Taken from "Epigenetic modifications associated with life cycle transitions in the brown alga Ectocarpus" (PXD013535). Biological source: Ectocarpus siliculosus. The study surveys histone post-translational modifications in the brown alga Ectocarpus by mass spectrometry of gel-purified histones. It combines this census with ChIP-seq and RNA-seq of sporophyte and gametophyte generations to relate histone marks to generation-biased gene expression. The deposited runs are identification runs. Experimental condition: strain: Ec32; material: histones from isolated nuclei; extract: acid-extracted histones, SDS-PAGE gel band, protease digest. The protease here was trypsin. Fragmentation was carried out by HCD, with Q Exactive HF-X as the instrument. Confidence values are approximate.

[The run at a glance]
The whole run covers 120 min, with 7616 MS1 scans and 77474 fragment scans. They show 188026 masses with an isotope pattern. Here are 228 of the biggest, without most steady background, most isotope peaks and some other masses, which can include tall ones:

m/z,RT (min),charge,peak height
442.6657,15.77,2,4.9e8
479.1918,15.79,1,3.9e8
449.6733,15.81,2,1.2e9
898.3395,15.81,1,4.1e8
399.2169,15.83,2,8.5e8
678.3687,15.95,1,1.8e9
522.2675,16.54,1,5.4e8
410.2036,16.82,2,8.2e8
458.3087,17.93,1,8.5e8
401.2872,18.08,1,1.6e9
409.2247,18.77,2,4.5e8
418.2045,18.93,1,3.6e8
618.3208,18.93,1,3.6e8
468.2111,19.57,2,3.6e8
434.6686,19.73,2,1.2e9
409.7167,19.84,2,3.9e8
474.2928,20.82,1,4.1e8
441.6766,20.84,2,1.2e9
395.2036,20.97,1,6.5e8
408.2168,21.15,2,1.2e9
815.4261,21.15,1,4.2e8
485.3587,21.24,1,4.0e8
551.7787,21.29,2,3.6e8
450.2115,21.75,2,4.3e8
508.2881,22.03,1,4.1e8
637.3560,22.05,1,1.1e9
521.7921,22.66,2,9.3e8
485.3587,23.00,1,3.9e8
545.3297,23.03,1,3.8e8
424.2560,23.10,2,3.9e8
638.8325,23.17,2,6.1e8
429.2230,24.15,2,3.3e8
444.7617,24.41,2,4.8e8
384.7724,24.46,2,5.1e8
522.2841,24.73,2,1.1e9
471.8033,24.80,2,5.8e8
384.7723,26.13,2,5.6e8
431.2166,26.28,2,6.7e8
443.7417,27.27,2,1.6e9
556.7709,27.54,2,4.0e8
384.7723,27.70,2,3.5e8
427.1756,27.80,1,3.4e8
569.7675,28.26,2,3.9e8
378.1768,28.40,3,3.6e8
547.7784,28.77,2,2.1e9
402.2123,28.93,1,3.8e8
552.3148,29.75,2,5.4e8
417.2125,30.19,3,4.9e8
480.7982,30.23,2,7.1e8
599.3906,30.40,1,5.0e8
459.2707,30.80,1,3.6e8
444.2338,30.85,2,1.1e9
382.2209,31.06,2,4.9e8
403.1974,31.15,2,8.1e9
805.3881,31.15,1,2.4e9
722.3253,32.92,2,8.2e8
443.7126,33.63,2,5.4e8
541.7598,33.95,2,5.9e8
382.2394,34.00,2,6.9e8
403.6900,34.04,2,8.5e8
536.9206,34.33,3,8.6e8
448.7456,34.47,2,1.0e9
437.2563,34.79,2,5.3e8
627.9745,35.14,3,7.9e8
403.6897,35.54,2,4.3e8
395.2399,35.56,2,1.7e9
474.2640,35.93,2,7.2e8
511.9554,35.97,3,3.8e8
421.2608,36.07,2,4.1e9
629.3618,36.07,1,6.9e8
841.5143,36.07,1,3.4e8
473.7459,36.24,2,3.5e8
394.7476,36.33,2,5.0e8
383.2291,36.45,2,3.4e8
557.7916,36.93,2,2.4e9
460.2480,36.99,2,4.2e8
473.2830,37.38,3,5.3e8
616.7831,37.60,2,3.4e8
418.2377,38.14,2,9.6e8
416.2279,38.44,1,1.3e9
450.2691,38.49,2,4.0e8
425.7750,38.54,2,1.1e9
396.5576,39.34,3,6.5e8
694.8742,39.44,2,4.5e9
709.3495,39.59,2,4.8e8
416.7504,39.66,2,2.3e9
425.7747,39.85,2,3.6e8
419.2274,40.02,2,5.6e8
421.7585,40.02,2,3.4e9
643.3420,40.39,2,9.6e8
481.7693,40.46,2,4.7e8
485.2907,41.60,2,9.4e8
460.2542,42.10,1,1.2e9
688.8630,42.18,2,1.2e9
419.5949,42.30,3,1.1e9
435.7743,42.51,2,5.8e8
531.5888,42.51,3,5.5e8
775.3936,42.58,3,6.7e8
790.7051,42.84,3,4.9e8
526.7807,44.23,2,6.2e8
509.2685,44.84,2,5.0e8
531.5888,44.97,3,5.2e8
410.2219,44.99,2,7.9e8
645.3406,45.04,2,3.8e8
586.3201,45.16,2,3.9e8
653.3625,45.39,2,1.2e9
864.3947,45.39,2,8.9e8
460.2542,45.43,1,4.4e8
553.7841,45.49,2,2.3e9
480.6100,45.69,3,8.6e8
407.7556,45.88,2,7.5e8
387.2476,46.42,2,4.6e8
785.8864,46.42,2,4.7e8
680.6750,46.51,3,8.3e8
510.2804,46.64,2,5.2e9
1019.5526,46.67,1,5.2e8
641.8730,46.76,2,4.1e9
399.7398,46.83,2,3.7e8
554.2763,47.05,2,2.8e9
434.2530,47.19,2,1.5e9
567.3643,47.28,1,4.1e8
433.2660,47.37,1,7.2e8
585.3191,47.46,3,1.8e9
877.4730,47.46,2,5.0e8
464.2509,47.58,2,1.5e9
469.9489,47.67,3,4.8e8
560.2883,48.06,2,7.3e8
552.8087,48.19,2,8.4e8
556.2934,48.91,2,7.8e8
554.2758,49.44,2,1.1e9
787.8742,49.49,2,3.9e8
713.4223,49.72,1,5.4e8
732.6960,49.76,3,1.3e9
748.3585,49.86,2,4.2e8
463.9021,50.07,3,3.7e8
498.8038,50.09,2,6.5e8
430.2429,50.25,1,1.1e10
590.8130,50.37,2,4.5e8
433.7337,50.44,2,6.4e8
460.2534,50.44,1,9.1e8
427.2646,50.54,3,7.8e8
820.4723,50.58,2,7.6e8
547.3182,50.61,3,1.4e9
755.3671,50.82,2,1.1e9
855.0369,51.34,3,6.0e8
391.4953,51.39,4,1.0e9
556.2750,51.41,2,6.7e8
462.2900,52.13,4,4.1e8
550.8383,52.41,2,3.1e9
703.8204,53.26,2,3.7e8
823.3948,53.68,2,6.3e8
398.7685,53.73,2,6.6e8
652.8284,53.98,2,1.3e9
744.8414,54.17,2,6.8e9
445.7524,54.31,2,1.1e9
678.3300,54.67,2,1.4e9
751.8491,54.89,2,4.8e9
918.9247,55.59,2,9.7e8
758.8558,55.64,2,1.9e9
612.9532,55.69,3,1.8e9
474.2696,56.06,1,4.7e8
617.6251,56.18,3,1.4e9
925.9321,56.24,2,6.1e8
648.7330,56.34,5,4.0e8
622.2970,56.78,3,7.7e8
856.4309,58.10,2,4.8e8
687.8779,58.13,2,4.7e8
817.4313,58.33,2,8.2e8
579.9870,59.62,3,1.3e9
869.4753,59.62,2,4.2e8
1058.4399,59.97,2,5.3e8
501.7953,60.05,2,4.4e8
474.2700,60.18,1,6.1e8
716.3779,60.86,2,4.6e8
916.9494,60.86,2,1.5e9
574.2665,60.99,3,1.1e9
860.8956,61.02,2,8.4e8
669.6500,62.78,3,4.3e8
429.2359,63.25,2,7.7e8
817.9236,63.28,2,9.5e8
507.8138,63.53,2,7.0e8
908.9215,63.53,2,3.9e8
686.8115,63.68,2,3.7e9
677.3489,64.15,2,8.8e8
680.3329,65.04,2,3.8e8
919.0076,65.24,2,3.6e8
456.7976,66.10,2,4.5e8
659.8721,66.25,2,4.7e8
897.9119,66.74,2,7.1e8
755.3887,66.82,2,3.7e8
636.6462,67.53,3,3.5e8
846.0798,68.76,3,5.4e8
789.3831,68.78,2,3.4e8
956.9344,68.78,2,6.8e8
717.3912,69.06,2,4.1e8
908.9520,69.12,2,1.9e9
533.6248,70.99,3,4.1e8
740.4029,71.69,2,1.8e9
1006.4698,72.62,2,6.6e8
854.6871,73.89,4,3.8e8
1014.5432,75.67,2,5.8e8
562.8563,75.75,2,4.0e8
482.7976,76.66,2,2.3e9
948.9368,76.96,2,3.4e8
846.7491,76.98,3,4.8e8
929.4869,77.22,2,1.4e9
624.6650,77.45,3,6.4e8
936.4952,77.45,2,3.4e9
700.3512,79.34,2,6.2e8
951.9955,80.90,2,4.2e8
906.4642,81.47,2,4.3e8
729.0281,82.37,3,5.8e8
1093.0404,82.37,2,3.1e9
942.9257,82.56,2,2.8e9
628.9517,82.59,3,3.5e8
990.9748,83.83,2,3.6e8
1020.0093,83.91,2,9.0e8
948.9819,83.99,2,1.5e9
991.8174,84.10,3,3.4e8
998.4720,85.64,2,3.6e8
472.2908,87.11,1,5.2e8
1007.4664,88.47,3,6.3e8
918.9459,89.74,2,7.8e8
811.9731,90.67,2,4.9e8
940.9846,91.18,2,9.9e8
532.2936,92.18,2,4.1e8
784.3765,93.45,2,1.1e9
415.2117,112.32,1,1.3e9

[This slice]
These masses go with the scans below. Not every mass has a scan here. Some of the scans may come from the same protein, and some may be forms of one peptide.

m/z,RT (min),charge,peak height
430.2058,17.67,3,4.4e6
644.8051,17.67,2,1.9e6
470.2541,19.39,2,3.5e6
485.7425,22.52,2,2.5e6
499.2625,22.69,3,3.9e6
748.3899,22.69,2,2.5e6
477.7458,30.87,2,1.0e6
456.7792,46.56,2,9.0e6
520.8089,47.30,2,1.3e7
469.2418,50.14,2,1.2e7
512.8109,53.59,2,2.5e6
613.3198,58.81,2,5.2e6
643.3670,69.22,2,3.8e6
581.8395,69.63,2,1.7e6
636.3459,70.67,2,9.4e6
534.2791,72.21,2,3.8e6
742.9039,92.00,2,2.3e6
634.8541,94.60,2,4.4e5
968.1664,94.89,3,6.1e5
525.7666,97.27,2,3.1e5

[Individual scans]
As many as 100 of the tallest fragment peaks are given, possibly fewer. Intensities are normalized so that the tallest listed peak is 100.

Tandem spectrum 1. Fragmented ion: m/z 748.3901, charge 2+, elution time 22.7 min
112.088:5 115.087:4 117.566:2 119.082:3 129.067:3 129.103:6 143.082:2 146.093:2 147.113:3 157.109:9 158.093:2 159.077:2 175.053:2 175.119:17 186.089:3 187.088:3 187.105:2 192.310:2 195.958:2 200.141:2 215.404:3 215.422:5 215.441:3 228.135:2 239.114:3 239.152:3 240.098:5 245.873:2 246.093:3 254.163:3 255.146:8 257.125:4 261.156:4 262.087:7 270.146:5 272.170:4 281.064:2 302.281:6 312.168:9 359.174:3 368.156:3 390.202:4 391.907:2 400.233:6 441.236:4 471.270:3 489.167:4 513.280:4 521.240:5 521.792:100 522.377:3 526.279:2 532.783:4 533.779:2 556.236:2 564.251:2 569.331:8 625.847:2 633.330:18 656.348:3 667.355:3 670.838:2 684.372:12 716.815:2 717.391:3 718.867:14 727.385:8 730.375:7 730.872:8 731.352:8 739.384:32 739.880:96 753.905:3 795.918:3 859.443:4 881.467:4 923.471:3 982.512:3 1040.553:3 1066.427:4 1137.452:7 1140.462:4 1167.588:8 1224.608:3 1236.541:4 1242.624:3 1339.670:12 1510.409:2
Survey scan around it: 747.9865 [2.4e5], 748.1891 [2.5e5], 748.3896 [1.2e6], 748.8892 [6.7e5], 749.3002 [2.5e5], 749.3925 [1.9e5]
Top hit: RPGQSQGASLGQGPR (0.99)
From: Coatomer subunit alpha (CPC23, D8LL95)
Fragment annotation: 112.09: imm R-NH3, 157.11: y1-H2O, 158.09: y1-NH3, 175.12: y1, 254.16: b2, 255.15: y2-NH3, 257.13: int. QGA, 272.17: y2, 312.17: y3-NH3, 526.28: b5, 739.38: prec-H2O 2+, 739.88: prec-NH3 2+, 982.51: b10, 1167.59: b12, 1224.61: b13, 1242.62: y13, 1339.67: y14

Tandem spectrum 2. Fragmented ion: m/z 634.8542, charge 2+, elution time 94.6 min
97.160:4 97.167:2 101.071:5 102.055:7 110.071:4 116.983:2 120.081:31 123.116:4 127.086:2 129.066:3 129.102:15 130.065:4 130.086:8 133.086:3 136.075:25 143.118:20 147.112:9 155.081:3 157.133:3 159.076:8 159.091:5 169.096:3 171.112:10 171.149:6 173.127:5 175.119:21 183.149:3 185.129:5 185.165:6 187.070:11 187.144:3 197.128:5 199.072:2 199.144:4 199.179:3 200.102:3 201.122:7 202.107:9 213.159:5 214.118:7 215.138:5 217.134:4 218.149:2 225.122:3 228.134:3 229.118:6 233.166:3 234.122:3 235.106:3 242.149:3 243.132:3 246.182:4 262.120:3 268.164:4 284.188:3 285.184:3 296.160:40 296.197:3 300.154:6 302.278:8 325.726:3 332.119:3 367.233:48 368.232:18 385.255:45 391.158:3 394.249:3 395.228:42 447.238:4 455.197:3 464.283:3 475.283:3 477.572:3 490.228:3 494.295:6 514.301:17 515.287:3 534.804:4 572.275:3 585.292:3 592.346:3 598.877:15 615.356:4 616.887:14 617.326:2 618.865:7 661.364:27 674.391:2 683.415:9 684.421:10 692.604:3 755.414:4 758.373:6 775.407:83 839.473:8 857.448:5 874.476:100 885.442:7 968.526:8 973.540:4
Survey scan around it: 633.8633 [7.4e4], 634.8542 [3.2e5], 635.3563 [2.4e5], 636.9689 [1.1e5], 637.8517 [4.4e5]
Top hit: [Gln->pyro-Glu]-QIAVVNFEPLR (0.99)
From: Coatomer subunit alpha (CPC23, D8LL95)
Fragment annotation: 101.07: imm Q, 102.06: imm E, 120.08: imm F, 143.12: int. AV-CO, 157.13: int. IA-CO, 171.11: int. AV, 171.15: int. VV-CO, 175.12: y1, 185.13: int. IA, 197.13: a2, 199.14: int. VV, 214.12: int. VN, 225.12: b2, 234.12: int. NF-CO, 262.12: int. NF, 268.16: a3, 296.16: b3, 367.23: a4, 368.23: y3-NH3, 385.26: y3, 391.16: int. NFE, 395.23: b4, 490.23: int. VNFE, 494.30: b5, 514.30: y4, 661.36: y5, 755.41: b7, 775.41: y6, 857.45: y7-NH3, 874.48: y7, 973.54: y8

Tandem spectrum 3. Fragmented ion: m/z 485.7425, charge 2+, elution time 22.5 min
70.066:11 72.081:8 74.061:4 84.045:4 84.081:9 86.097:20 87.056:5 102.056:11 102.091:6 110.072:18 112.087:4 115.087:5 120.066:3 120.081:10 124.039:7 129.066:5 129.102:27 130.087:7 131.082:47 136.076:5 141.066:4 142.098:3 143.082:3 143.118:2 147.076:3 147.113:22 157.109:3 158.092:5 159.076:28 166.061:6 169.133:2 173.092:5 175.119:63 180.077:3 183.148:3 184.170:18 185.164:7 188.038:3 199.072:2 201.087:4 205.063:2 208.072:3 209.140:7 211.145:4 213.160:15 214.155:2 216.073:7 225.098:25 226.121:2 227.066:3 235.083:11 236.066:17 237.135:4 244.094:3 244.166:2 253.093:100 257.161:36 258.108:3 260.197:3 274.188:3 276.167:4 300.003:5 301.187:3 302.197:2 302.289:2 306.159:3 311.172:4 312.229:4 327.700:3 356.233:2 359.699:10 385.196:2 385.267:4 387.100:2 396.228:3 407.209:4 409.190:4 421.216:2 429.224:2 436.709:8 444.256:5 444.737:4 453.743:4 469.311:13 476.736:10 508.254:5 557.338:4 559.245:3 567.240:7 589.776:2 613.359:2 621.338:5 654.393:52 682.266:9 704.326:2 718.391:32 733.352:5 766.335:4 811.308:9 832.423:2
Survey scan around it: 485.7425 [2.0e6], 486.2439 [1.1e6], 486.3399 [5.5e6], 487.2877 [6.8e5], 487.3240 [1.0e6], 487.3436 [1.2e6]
Top hit: DHPLVSM[Oxidation]R (0.99)
From: Coatomer subunit alpha (CPC23, D8LL95)
Fragment annotation: 70.07: imm P, 72.08: imm V, 86.10: imm L/I, 110.07: imm H, 112.09: imm R-NH3, 157.11: y1-H2O, 158.09: y1-NH3, 175.12: y1, 225.10: a2, 235.08: b2-H2O, 253.09: b2, 311.17: y5 2+, 327.70: y6-CH4SO 2+, 359.70: y6 2+, 409.19: y3, 444.26: y4-CH4SO, 453.74: prec-CH4SO 2+, 476.74: prec-H2O 2+, 508.25: y4, 557.34: y5-CH4SO, 621.34: y5, 654.39: y6-CH4SO, 718.39: y6

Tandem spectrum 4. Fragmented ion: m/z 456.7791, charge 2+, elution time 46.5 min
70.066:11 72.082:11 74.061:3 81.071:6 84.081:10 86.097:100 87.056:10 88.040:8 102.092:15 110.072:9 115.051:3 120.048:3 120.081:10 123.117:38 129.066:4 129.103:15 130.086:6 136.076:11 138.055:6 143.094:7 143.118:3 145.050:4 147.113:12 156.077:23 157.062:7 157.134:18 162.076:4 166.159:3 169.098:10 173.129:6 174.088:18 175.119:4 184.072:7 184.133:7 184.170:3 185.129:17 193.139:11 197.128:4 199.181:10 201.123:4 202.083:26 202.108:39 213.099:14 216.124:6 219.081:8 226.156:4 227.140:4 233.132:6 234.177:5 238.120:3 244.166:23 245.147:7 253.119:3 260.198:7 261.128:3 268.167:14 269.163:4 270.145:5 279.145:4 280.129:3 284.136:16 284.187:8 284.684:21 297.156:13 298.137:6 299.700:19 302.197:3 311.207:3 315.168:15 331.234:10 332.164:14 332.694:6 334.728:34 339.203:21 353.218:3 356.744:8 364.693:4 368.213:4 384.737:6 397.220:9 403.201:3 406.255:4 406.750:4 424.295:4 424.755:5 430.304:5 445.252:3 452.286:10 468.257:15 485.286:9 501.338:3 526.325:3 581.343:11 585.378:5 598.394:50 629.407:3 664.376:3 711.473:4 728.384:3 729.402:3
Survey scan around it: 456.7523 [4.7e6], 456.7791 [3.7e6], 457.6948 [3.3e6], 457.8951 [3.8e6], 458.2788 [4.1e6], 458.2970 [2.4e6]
Top hit: NSLPAVALK (0.99)
From: Coatomer subunit alpha (CPC23, D8LL95)
Fragment annotation: 70.07: imm P, 72.08: imm V, 84.08: imm K-NH3, 86.10: imm L/I, 87.06: a1, 129.10: y1-H2O, 130.09: y1-NH3, 147.11: y1, 174.09: a2, 184.07: b2-H2O, 202.08: b2, 260.20: y2, 268.17: int. PAV, 297.16: b3-H2O, 298.14: b3-NH3, 299.70: y6 2+, 315.17: b3, 331.23: y3, 339.20: int. PAVA, 430.30: y4, 452.29: int. PAVAL, 501.34: y5, 598.39: y6, 711.47: y7

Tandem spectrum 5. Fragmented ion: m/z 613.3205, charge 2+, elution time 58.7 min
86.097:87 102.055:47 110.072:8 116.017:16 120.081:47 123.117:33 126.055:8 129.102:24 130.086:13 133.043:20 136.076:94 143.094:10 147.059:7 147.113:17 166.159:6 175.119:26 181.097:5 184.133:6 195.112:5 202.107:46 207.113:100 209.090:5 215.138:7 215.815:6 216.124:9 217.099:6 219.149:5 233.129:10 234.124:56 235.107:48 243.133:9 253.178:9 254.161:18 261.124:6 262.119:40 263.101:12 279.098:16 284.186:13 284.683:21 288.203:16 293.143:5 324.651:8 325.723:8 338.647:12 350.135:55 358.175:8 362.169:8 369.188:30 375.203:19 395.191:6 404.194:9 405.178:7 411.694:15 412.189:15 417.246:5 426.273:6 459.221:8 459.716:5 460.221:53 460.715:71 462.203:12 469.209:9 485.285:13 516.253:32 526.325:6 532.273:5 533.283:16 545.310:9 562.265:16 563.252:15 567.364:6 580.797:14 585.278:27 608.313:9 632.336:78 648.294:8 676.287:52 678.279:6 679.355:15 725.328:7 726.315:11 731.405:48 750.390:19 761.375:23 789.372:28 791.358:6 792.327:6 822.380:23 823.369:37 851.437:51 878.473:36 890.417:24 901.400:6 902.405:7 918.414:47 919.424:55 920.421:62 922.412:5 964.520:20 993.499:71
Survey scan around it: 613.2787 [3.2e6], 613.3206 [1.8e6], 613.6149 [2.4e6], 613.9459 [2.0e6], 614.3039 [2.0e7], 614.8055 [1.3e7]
Top hit: NFITAASFAQR (0.99)
From: Coatomer subunit alpha (CPC23, D8LL95)
Fragment annotation: 86.10: imm L/I, 120.08: imm F, 175.12: y1, 234.12: a2, 262.12: b2, 358.18: b3-NH3, 375.20: b3, 459.22: b4-NH3, 608.31: y5, 679.36: y6, 750.39: y7, 851.44: y8, 964.52: y9
Looks chimeric with: AYDFVSQELR (2+, m/z 614.30): 235.11: b2, 288.20: y2, 350.14: b3, 417.25: y3, 632.34: y5, 731.41: y6, 878.47: y7, 993.50: y8

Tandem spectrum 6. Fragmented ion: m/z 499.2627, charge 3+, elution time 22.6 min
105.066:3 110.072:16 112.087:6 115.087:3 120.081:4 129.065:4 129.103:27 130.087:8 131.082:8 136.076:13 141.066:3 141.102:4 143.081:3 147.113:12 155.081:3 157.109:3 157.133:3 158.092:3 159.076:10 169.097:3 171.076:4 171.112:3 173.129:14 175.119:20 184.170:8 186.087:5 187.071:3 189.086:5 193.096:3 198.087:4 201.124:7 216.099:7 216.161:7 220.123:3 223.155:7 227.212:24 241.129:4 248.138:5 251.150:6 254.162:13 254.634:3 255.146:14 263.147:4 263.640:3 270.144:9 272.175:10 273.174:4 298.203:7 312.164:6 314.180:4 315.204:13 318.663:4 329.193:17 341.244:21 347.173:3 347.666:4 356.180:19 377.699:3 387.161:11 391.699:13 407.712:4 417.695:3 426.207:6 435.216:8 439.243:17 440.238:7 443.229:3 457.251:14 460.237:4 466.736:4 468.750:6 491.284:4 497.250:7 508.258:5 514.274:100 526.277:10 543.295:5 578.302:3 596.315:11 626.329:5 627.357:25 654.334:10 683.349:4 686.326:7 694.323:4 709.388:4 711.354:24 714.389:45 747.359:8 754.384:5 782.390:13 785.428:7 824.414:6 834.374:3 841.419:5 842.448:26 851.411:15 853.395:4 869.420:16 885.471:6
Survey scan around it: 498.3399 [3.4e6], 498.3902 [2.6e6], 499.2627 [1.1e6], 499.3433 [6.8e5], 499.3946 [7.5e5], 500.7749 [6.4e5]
Same neutral mass as scan 1, at another charge and at about the same time. Recurring here: that scan's b2, b5, y1 and y2.
Top hit: RPGQSQGASLGQGPR (0.99)
From: Coatomer subunit alpha (CPC23, D8LL95)
Fragment annotation: 112.09: imm R-NH3, 129.07: int. GA, 131.08: int. AS-CO, 141.07: int. AS-H2O, 155.08: int. PG, 157.11: y1-H2O, 158.09: y1-NH3, 159.08: int. AS, 171.11: int. LG, 173.13: int. SL-CO, 175.12: y1, 186.09: int. GQ, 198.09: int. QS-H2O, 201.12: int. SL, 216.10: int. QS, 220.12: b4 2+, 254.16: b2, 254.63: b5-H2O 2+, 255.15: y2-NH3, 263.64: b5 2+, 272.18: y2, 312.16: y3-NH3, 314.18: y6 2+, 318.66: b6-H2O 2+, 329.19: y3, 347.17: b7-H2O 2+, 347.67: b7-NH3 2+, 356.18: b7 2+, 391.70: b8 2+, 426.21: b9-H2O 2+, 435.22: b9 2+, 439.24: b4, 457.25: y4, 497.25: y5-NH3, 508.26: b5-H2O, 514.27: y5, 526.28: b5, 627.36: y6, 654.33: b6, 694.32: b7-NH3, 711.35: b7, 714.39: y7, 782.39: b8, 785.43: y8, 842.45: y9, 851.41: b9-H2O, 869.42: b9

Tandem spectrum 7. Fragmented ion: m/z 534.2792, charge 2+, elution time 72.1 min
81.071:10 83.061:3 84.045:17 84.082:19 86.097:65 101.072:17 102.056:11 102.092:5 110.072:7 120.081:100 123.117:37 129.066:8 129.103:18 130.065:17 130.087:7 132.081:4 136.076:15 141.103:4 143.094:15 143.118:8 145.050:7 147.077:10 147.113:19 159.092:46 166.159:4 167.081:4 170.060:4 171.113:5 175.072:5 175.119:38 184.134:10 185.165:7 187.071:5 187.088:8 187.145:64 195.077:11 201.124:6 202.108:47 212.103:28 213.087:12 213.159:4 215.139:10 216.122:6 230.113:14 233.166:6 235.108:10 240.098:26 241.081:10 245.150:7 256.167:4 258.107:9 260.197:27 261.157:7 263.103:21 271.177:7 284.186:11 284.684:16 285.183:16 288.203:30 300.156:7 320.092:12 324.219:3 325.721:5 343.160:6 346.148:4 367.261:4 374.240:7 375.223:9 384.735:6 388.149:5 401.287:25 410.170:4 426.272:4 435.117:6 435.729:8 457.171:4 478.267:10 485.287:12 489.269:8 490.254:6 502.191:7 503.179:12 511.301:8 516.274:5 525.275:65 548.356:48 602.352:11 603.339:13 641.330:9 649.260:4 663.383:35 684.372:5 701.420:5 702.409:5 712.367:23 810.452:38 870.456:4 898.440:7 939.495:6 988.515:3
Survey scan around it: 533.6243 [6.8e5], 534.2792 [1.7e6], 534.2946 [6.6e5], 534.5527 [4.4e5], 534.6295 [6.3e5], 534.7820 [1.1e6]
Top hit: QEFDFILR (0.99)
From: Coatomer subunit alpha (CPC23, D8LL95)
Fragment annotation: 84.05: imm E-H2O, 86.10: imm L/I, 101.07: a1, 102.06: imm E, 120.08: imm F, 175.12: y1, 230.11: a2, 240.10: b2-H2O, 241.08: b2-NH3, 258.11: b2, 271.18: y2-NH3, 288.20: y2, 388.15: b3-NH3, 401.29: y3, 410.17: int. FDF, 489.27: int. DFIL, 502.19: b4-H2O, 503.18: b4-NH3, 525.28: prec-H2O 2+, 548.36: y4, 649.26: b5-H2O, 663.38: y5, 810.45: y6, 939.50: y7
Looks chimeric with: TIEGIVNSYIHIGGK (3+, m/z 534.29): 147.11: y1, 215.14: b2, 261.16: y3, 374.24: y4, 511.30: y5, 988.52: y9

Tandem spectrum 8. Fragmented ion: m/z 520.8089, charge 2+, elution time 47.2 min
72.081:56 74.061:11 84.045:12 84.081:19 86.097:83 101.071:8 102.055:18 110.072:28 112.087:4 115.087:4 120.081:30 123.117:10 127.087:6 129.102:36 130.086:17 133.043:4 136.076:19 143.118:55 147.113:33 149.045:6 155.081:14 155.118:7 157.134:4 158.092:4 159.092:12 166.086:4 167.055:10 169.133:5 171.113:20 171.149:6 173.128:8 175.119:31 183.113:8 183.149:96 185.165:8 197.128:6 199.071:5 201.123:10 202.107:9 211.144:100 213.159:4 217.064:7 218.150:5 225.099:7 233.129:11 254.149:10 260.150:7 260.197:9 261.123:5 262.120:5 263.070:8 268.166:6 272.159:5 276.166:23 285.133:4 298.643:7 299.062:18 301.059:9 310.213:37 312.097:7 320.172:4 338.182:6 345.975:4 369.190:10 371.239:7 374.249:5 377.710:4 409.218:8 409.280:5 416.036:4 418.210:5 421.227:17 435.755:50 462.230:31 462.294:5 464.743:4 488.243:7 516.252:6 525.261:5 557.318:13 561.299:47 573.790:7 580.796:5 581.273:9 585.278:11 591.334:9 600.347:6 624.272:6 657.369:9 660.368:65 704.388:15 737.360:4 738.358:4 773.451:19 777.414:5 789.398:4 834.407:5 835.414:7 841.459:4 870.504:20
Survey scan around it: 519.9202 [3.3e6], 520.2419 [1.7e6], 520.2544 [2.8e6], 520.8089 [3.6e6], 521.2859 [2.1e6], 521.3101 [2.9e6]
Top hit: AVPLVVGETR (0.99)
From: Coatomer subunit alpha (CPC23, D8LL95)
Fragment annotation: 72.08: imm V, 74.06: imm T, 84.05: imm E-H2O, 86.10: imm L/I, 102.06: imm E, 112.09: imm R-NH3, 143.12: a2, 158.09: y1-NH3, 171.11: b2, 175.12: y1, 268.17: b3, 276.17: y2, 310.21: int. VPL, 409.28: int. VPLV, 435.76: y8 2+, 462.23: y4, 561.30: y5, 660.37: y6, 773.45: y7, 870.50: y8
Looks chimeric with: LSHFWPVR (2+, m/z 521.29): 201.12: b2, 338.18: b3, 371.24: y3, 557.32: y4, 704.39: y5

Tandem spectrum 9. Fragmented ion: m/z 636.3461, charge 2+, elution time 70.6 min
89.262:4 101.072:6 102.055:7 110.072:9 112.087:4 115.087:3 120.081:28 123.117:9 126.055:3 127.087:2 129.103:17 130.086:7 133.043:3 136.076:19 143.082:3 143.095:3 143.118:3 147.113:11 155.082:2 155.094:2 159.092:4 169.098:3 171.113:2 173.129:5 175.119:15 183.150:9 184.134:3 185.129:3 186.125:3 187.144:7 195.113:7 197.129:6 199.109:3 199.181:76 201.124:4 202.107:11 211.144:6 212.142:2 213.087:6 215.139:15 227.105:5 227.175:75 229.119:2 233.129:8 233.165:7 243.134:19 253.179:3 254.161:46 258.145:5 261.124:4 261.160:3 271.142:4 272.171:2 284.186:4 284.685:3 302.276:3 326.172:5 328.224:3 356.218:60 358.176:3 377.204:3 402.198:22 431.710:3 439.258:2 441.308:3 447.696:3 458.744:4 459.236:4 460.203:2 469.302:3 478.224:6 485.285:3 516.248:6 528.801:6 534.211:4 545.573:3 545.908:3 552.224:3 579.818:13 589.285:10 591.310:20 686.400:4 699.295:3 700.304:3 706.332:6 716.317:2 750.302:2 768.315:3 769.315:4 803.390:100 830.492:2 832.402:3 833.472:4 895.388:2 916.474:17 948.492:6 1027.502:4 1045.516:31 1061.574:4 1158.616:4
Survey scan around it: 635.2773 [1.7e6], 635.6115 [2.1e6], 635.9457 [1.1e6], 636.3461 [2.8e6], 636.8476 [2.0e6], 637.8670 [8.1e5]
Top hit: LLELPDLSSER (0.99)
From: Coatomer subunit alpha (CPC23, D8LL95)
Fragment annotation: 102.06: imm E, 112.09: imm R-NH3, 173.13: int. LS-CO, 175.12: y1, 183.15: int. LP-CO, 199.18: a2, 201.12: int. LS, 211.14: int. LP, 213.09: int. PD, 215.14: int. LE-CO, 227.18: b2, 229.12: int. DL, 243.13: int. LE, 326.17: int. LPD, 328.22: a3, 356.22: b3, 402.20: y7 2+, 439.26: int. LPDL, 441.31: a4, 458.74: y8 2+, 469.30: b4, 478.22: y4, 591.31: y5, 706.33: y6, 803.39: y7, 916.47: y8, 1027.50: y9-H2O, 1045.52: y9

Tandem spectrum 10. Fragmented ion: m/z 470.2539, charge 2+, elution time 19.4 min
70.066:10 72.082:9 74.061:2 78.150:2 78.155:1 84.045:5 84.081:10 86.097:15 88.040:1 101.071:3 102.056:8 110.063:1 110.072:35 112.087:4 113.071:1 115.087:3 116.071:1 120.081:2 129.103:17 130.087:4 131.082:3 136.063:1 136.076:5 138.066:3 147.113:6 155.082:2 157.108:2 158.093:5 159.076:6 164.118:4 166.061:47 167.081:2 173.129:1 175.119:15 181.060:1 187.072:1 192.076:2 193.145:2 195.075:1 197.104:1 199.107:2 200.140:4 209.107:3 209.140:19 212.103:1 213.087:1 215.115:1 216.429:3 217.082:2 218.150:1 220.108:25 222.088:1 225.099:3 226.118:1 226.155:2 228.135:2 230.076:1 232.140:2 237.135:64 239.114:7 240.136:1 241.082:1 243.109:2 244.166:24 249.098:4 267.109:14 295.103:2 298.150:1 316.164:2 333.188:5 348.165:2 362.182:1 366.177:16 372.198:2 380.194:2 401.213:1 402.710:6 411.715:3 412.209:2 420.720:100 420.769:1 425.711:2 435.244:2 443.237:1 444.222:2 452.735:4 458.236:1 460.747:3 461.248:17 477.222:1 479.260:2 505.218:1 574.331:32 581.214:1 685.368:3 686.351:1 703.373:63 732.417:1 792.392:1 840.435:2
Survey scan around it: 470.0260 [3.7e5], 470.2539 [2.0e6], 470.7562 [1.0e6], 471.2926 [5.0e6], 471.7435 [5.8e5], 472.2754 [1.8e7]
Top hit: VHELQTGR (0.99)
From: Coatomer subunit alpha (CPC23, D8LL95)
Fragment annotation: 72.08: imm V, 74.06: imm T, 84.05: imm E-H2O, 86.10: imm L/I, 101.07: imm Q, 102.06: imm E, 110.07: imm H, 112.09: imm R-NH3, 131.08: int. TG-CO, 157.11: y1-H2O, 158.09: y1-NH3, 159.08: int. TG, 175.12: y1, 209.14: a2, 215.12: y2-NH3, 232.14: y2, 237.14: b2, 239.11: int. HE-CO, 240.14: b4 2+, 249.10: int. HE-H2O, 267.11: int. HE, 316.16: y3-NH3, 333.19: y3, 348.17: b3-H2O, 362.18: int. HEL-H2O, 366.18: b3, 380.19: int. HEL, 411.72: y7-H2O 2+, 412.21: y7-NH3 2+, 420.72: y7 2+, 443.24: y4-H2O, 444.22: y4-NH3, 461.25: y4, 479.26: b4, 574.33: y5, 685.37: y6-H2O, 686.35: y6-NH3, 703.37: y6, 840.44: y7

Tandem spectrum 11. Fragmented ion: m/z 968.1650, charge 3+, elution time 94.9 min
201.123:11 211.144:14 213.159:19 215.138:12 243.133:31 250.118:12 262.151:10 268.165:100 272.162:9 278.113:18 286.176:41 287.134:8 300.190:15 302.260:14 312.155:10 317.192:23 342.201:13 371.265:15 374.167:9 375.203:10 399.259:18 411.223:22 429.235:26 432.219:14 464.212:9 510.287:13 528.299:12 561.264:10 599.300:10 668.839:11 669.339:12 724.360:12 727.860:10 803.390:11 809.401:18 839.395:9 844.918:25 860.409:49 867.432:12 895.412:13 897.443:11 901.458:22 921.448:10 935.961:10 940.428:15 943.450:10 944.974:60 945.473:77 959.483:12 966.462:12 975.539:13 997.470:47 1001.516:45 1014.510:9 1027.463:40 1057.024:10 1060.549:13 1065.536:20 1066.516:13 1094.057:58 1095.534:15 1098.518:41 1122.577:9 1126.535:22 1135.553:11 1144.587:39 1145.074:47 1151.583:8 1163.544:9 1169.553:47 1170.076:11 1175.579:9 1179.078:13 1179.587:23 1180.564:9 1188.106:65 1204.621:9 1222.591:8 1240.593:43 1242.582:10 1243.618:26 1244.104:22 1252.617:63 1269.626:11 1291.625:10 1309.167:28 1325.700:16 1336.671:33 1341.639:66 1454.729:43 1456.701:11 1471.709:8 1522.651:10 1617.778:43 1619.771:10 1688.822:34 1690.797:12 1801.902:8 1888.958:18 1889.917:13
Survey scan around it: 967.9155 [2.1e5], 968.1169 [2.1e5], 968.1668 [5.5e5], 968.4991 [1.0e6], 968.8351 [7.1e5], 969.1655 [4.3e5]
Top hit: VSVLESTGQISLAYLTAATHGLEEDAAR (0.99)
From: Coatomer subunit alpha (CPC23, D8LL95)
Fragment annotation: 201.12: int. IS, 213.16: int. VL, 215.14: int. LT, 243.13: int. LE, 268.17: b3-H2O, 272.16: int. SLA, 286.18: b3, 287.13: int. TGQ, 300.19: int. SVL, 317.19: y3, 342.20: int. VLE, 371.27: a4, 374.17: int. STGQ, 399.26: b4, 429.24: int. SVLE, 432.22: y4, 510.29: b5-H2O, 528.30: b5, 561.26: y5, 727.86: y14 2+, 803.39: y7, 809.40: y15 2+, 844.92: y16 2+, 860.41: y8, 901.46: b9, 935.96: y18-H2O 2+, 944.97: y18 2+, 945.47: y18 2+ M+1, 997.47: y9, 1001.52: y19 2+, 1057.02: y20-NH3 2+, 1065.54: y20 2+, 1094.06: y21 2+, 1098.52: y10, 1135.55: y22-H2O 2+, 1144.59: y22 2+, 1169.55: y11, 1179.08: y23-H2O 2+, 1179.59: y23-NH3 2+, 1188.11: y23 2+, 1222.59: y12-H2O, 1240.59: y12, 1243.62: y24-H2O 2+, 1244.10: y24-NH3 2+, 1252.62: y24 2+, 1309.17: y25 2+, 1341.64: y13, 1454.73: y14, 1617.78: y15, 1688.82: y16, 1801.90: y17, 1888.96: y18

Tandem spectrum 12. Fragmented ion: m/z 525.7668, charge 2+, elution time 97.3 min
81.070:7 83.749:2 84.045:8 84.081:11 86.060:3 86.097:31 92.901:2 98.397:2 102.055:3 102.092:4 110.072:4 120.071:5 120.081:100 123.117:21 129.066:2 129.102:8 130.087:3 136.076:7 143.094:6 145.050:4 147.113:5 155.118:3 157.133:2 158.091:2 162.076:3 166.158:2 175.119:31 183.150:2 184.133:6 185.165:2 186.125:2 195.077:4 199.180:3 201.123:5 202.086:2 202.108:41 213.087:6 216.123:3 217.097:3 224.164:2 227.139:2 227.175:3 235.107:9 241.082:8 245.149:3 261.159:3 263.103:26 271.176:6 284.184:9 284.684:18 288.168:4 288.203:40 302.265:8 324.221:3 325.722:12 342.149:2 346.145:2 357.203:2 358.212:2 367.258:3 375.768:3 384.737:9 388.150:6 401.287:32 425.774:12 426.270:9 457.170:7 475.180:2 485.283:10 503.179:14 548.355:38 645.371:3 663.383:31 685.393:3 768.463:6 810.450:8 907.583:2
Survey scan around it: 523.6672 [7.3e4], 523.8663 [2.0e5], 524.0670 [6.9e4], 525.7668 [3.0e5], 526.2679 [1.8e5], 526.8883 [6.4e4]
Against scan 7, this peptide measures about 17.02 Da lighter. Shared peaks include scan 7's y1, y2, y3, y4, y5 and y6. Shifted by that mass: that scan's b2 to 241.08.
Top hit: [Gln->pyro-Glu]-QEFDFILR (0.99)
From: Coatomer subunit alpha (CPC23, D8LL95)
Fragment annotation: 84.05: a1, 86.10: imm L/I, 102.06: imm E, 120.08: imm F, 158.09: y1-NH3, 175.12: y1, 199.18: int. IL-CO, 213.09: a2, 227.18: int. IL, 235.11: int. FD-CO, 241.08: b2, 261.16: int. FI, 263.10: int. FD, 271.18: y2-NH3, 288.20: y2, 388.15: b3, 401.29: y3, 475.18: a4, 503.18: b4, 548.36: y4, 645.37: y5-H2O, 663.38: y5, 810.45: y6

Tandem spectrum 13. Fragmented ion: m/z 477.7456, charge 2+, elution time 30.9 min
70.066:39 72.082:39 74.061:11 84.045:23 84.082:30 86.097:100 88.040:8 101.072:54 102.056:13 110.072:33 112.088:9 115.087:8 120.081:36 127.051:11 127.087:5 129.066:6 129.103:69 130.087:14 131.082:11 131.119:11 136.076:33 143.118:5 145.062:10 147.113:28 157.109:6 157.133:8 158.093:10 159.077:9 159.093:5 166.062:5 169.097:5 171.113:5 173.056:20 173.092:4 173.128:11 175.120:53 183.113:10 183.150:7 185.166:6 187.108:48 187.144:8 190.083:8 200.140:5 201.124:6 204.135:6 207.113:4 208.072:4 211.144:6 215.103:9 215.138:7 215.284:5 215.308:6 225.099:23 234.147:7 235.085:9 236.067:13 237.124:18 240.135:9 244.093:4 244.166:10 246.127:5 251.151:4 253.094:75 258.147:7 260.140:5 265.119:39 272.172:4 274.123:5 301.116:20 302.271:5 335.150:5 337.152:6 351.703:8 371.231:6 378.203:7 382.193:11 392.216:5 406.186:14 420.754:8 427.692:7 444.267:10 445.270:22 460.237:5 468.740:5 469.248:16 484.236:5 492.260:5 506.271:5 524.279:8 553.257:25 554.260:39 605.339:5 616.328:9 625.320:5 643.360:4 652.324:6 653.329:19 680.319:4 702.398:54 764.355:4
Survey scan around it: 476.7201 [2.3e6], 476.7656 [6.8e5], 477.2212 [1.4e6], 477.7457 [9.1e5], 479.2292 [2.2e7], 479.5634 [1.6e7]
Against scan 3, the neutral mass is about 15.99 Da lighter. Shared peaks include scan 3's b2 and y1. Moved by the same mass, divided by the ion's charge: that scan's y4 to 492.26, y5 to 605.34, y6 to 702.40, y6 2+ to 351.70.
Top hit: DHPLVSMR (0.90)
From: Coatomer subunit alpha (CPC23, D8LL95)
Fragment annotation: 70.07: imm P, 72.08: imm V, 86.10: imm L/I, 88.04: a1, 110.07: imm H, 112.09: imm R-NH3, 157.11: y1-H2O, 158.09: y1-NH3, 175.12: y1, 225.10: a2, 235.09: b2-H2O, 253.09: b2, 351.70: y6 2+, 468.74: prec-H2O 2+, 492.26: y4, 605.34: y5, 702.40: y6
Looks chimeric with: GDQVFAC[Carbamidomethyl]R (2+, m/z 476.72): 173.06: b2, 301.12: b3, 335.15: y2, 406.19: y3, 553.26: y4, 652.32: y5

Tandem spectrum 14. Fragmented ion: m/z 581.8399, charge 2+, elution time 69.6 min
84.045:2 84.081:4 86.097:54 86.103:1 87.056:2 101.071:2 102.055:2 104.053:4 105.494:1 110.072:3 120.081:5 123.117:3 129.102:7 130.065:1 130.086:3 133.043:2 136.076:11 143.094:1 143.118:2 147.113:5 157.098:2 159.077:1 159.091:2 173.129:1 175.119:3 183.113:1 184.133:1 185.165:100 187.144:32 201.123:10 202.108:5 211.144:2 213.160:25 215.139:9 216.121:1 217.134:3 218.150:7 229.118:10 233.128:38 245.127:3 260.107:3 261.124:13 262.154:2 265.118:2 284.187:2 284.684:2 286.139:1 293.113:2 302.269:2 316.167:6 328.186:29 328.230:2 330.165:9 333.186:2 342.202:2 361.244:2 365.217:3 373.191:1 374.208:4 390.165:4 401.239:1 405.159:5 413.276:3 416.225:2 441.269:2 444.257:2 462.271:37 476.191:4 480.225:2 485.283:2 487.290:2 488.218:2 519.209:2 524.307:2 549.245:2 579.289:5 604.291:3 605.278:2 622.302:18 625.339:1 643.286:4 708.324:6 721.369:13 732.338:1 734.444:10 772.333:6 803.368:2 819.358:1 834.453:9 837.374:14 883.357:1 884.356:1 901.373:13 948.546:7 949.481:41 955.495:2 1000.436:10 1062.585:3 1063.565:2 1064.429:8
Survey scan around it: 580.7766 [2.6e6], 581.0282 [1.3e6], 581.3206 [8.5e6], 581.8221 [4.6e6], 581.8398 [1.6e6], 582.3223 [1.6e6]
Top hit: TLDVPLYLTK (0.99)
From: Coatomer subunit alpha (CPC23, D8LL95)
Fragment annotation: 84.08: imm K-NH3, 86.10: imm L/I, 129.10: y1-H2O, 130.09: y1-NH3, 136.08: imm Y, 147.11: y1, 187.14: a2, 215.14: b2, 330.17: b3, 361.24: y3, 524.31: y4, 734.44: y6, 948.55: y8
Looks chimeric with: VIDLVC[Carbamidomethyl]PFAK (2+, m/z 581.32): 213.16: b2, 218.15: y2, 328.19: b3, 365.22: y3, 441.27: b4, 462.27: y4, 622.30: y5, 721.37: y6, 834.45: y7, 949.48: y8

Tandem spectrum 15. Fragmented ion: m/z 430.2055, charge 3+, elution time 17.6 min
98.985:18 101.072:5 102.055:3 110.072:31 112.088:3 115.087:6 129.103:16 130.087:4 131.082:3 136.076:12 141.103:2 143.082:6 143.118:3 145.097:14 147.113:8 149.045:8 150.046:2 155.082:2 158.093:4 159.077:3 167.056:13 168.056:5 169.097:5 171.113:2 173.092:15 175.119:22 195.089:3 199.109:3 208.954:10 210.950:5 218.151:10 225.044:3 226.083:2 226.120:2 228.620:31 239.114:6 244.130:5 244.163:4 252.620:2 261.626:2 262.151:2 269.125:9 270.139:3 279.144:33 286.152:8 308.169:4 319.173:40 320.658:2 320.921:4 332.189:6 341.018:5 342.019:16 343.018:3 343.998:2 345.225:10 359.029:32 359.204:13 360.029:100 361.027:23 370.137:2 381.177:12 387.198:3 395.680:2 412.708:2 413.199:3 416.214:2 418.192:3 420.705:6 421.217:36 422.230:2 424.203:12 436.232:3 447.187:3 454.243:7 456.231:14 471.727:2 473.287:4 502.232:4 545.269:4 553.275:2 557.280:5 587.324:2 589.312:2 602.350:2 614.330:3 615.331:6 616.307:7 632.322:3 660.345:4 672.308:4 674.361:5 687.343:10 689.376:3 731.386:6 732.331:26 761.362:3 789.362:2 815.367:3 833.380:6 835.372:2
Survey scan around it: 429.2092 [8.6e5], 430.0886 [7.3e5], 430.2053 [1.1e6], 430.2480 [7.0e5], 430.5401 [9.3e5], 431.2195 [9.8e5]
Top hit: ERPAYDTHGSR (0.99)
From: Coatomer subunit alpha (CPC23, D8LL95)
Fragment annotation: 102.06: a1, 110.07: imm H, 112.09: imm R-NH3, 136.08: imm Y, 158.09: y1-NH3, 175.12: y1, 228.62: y4 2+, 262.15: y2, 269.13: b2-NH3, 270.14: y5-H2O 2+, 279.14: y5 2+, 286.15: b2, 319.17: y3, 418.19: y7 2+, 424.20: prec-H2O 3+, 436.23: b4-H2O, 447.19: int. PAYD, 454.24: b4, 456.23: y4, 502.23: y9 2+, 557.28: y5, 672.31: y6, 732.33: b6, 815.37: b7-H2O, 833.38: b7, 835.37: y7

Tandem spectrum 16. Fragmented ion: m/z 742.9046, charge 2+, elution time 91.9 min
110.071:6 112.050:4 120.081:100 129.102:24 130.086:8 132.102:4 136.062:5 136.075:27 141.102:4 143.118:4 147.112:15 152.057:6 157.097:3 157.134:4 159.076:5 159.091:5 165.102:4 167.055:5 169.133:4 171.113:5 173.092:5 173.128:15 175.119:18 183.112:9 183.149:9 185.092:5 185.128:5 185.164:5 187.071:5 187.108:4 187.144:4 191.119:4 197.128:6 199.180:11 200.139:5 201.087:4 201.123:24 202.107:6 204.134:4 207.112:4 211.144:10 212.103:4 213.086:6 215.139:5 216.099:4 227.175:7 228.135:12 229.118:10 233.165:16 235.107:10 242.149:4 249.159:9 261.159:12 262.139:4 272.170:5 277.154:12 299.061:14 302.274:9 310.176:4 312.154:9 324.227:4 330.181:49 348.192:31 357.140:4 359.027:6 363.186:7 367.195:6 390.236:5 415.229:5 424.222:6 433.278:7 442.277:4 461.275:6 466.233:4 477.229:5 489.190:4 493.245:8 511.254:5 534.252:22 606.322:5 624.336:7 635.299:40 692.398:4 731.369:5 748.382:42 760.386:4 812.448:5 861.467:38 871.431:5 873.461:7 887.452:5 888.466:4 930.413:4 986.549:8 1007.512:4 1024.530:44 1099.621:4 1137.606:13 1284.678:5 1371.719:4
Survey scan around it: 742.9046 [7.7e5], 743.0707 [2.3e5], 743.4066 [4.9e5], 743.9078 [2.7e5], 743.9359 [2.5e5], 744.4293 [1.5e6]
Top hit: LSFLYLLTGNTDK (0.99)
From: Coatomer subunit alpha (CPC23, D8LL95)
Fragment annotation: 120.08: imm F, 129.10: y1-H2O, 130.09: y1-NH3, 136.08: imm Y, 147.11: y1, 159.08: int. TG, 173.13: a2, 183.11: b2-H2O, 187.14: int. LT-CO, 197.13: int. LT-H2O, 199.18: int. LL-CO, 201.12: b2, 207.11: int. SF-CO, 215.14: int. LT, 216.10: int. NT, 227.18: int. LL, 233.17: int. FL-CO, 235.11: int. SF, 249.16: int. LY-CO, 261.16: int. FL, 262.14: y2, 277.15: int. LY, 330.18: b3-H2O, 348.19: b3, 363.19: y3, 390.24: int. LYL, 424.22: int. FLY, 433.28: a4, 461.28: b4, 477.23: y4, 511.25: int. SFLY, 534.25: y5, 606.32: b5-H2O, 624.34: b5, 635.30: y6, 748.38: y7, 861.47: y8, 1007.51: y9-NH3, 1024.53: y9, 1137.61: y10, 1284.68: y11, 1371.72: y12

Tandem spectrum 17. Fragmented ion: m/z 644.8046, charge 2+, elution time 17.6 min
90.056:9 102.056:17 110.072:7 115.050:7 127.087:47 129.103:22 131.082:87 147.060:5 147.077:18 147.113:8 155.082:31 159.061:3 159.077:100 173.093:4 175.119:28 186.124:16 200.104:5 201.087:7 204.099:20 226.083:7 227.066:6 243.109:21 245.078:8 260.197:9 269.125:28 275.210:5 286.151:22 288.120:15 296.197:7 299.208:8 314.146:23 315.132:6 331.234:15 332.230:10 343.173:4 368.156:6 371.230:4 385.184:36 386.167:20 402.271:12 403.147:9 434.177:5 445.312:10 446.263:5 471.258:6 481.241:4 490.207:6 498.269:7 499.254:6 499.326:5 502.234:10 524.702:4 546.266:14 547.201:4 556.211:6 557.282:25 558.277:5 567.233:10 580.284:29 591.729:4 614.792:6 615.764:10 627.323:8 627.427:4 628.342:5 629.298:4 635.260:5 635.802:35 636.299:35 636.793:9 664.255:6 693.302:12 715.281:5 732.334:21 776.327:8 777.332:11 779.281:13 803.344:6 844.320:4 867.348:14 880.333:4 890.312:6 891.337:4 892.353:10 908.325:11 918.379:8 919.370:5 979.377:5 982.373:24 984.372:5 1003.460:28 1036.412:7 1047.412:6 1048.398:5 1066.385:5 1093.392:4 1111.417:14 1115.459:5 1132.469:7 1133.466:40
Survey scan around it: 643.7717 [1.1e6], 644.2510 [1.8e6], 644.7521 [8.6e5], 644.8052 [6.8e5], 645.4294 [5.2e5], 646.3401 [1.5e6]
Same neutral mass as scan 15, at another charge and at about the same time. The peaks in common include scan 15's b2, b6, y1, y5 and y9 2+.
Top hit: ERPAYDTHGSR (0.90)
From: Coatomer subunit alpha (CPC23, D8LL95)
Fragment annotation: 102.06: a1, 110.07: imm H, 175.12: y1, 269.13: b2-NH3, 286.15: b2, 502.23: y9 2+, 557.28: y5, 580.28: y10 2+, 635.80: prec-H2O 2+, 636.30: prec-H2O 2+ M+1, 732.33: b6, 1003.46: y9

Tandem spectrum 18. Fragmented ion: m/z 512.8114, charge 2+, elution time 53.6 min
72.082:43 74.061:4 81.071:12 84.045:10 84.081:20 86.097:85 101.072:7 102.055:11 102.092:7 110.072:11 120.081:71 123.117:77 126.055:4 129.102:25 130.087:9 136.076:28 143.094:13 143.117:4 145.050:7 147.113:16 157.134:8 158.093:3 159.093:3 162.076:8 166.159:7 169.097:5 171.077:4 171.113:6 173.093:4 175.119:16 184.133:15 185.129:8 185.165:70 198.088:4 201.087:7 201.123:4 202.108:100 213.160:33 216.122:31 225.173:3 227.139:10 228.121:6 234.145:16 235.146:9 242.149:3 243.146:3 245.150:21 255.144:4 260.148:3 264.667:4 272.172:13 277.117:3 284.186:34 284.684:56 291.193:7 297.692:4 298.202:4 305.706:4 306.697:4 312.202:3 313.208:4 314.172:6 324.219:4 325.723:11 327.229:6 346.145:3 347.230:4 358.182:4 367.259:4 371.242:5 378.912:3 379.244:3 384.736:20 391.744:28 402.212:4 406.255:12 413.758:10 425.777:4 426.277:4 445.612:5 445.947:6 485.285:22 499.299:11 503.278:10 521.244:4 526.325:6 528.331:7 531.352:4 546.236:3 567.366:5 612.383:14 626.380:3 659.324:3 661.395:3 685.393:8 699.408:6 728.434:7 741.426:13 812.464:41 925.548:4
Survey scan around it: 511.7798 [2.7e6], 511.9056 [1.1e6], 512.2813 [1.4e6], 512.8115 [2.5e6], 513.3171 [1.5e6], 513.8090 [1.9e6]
Top hit: VLAELQVPR (0.99)
From: Coatomer subunit alpha (CPC23, D8LL95)
Fragment annotation: 72.08: imm V, 84.05: imm E-H2O, 86.10: imm L/I, 101.07: imm Q, 102.06: imm E, 158.09: y1-NH3, 175.12: y1, 185.17: a2, 213.16: b2, 255.14: y2-NH3, 272.17: y2, 306.70: y5 2+, 314.17: int. LAE, 371.24: y3, 499.30: y4, 526.33: b5, 612.38: y5, 741.43: y6, 812.46: y7, 925.55: y8

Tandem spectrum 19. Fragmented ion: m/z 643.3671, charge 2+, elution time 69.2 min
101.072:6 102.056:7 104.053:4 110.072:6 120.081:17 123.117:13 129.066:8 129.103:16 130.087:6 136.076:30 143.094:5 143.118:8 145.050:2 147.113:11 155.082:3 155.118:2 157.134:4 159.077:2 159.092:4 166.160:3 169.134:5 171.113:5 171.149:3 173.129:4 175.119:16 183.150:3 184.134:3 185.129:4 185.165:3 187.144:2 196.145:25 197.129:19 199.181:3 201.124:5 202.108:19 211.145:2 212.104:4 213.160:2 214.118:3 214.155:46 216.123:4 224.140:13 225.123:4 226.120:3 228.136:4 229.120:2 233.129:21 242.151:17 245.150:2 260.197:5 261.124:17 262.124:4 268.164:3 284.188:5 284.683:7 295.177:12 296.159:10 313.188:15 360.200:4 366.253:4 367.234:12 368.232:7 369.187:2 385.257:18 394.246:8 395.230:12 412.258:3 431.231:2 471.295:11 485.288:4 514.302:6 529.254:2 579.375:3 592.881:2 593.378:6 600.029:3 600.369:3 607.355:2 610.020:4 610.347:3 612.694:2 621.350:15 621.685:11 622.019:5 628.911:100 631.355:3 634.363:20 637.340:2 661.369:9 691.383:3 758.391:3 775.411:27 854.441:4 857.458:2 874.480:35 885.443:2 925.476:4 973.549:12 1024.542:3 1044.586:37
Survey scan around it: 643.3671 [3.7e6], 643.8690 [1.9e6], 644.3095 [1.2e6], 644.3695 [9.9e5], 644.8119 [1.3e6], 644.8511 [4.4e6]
Relative to scan 2, this peptide measures about 17.03 Da heavier. Shared peaks include scan 2's y1, y3, y4, y5, y6, y7 and y8. Moved by the same mass: that scan's b2 to 242.15, b3 to 313.19, b4 to 412.26.
Top hit: QIAVVNFEPLR (0.99)
From: Coatomer subunit alpha (CPC23, D8LL95)
Fragment annotation: 101.07: a1, 102.06: imm E, 120.08: imm F, 175.12: y1, 214.16: a2, 224.14: b2-H2O, 225.12: b2-NH3, 242.15: b2, 295.18: b3-H2O, 296.16: b3-NH3, 313.19: b3, 368.23: y3-NH3, 385.26: y3, 394.25: b4-H2O, 395.23: b4-NH3, 412.26: b4, 514.30: y4, 607.36: b6-H2O, 634.36: prec-H2O 2+, 661.37: y5, 758.39: y6-NH3, 775.41: y6, 857.46: y7-NH3, 874.48: y7, 973.55: y8, 1044.59: y9

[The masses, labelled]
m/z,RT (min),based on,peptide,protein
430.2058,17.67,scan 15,ERPAYDTHGSR,CPC23
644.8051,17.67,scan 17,ERPAYDTHGSR,CPC23
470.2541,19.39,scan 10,VHELQTGR,CPC23
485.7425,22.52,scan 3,DHPLVSM[Oxidation]R,CPC23
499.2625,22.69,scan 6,RPGQSQGASLGQGPR,CPC23
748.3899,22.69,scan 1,RPGQSQGASLGQGPR,CPC23
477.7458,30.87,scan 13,DHPLVSMR,CPC23
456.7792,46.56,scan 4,NSLPAVALK,CPC23
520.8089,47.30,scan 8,AVPLVVGETR,CPC23
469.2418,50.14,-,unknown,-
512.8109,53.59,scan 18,VLAELQVPR,CPC23
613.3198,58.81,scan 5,NFITAASFAQR,CPC23
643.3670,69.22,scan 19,QIAVVNFEPLR,CPC23
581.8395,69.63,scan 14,TLDVPLYLTK,CPC23
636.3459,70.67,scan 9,LLELPDLSSER,CPC23
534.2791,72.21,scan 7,QEFDFILR,CPC23
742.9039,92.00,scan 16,LSFLYLLTGNTDK,CPC23
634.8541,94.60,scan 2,[Gln->pyro-Glu]-QIAVVNFEPLR,CPC23
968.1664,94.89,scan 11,VSVLESTGQISLAYLTAATHGLEEDAAR,CPC23
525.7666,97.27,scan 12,[Gln->pyro-Glu]-QEFDFILR,CPC23

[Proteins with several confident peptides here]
- Scans 1, 2, 3, 4, 5, 6, 7, 8, 9, 10, 11, 12, 13, 14, 15, 16, 17, 18 and 19: 14 peptides of Coatomer subunit alpha (CPC23, D8LL95). These scans cover residues 325-335, 346-376, 498-506, 580-589, 720-732, 763-790, 977-987, 1026-1034, 1059-1076 and 1144-1165 of its 1258 residues.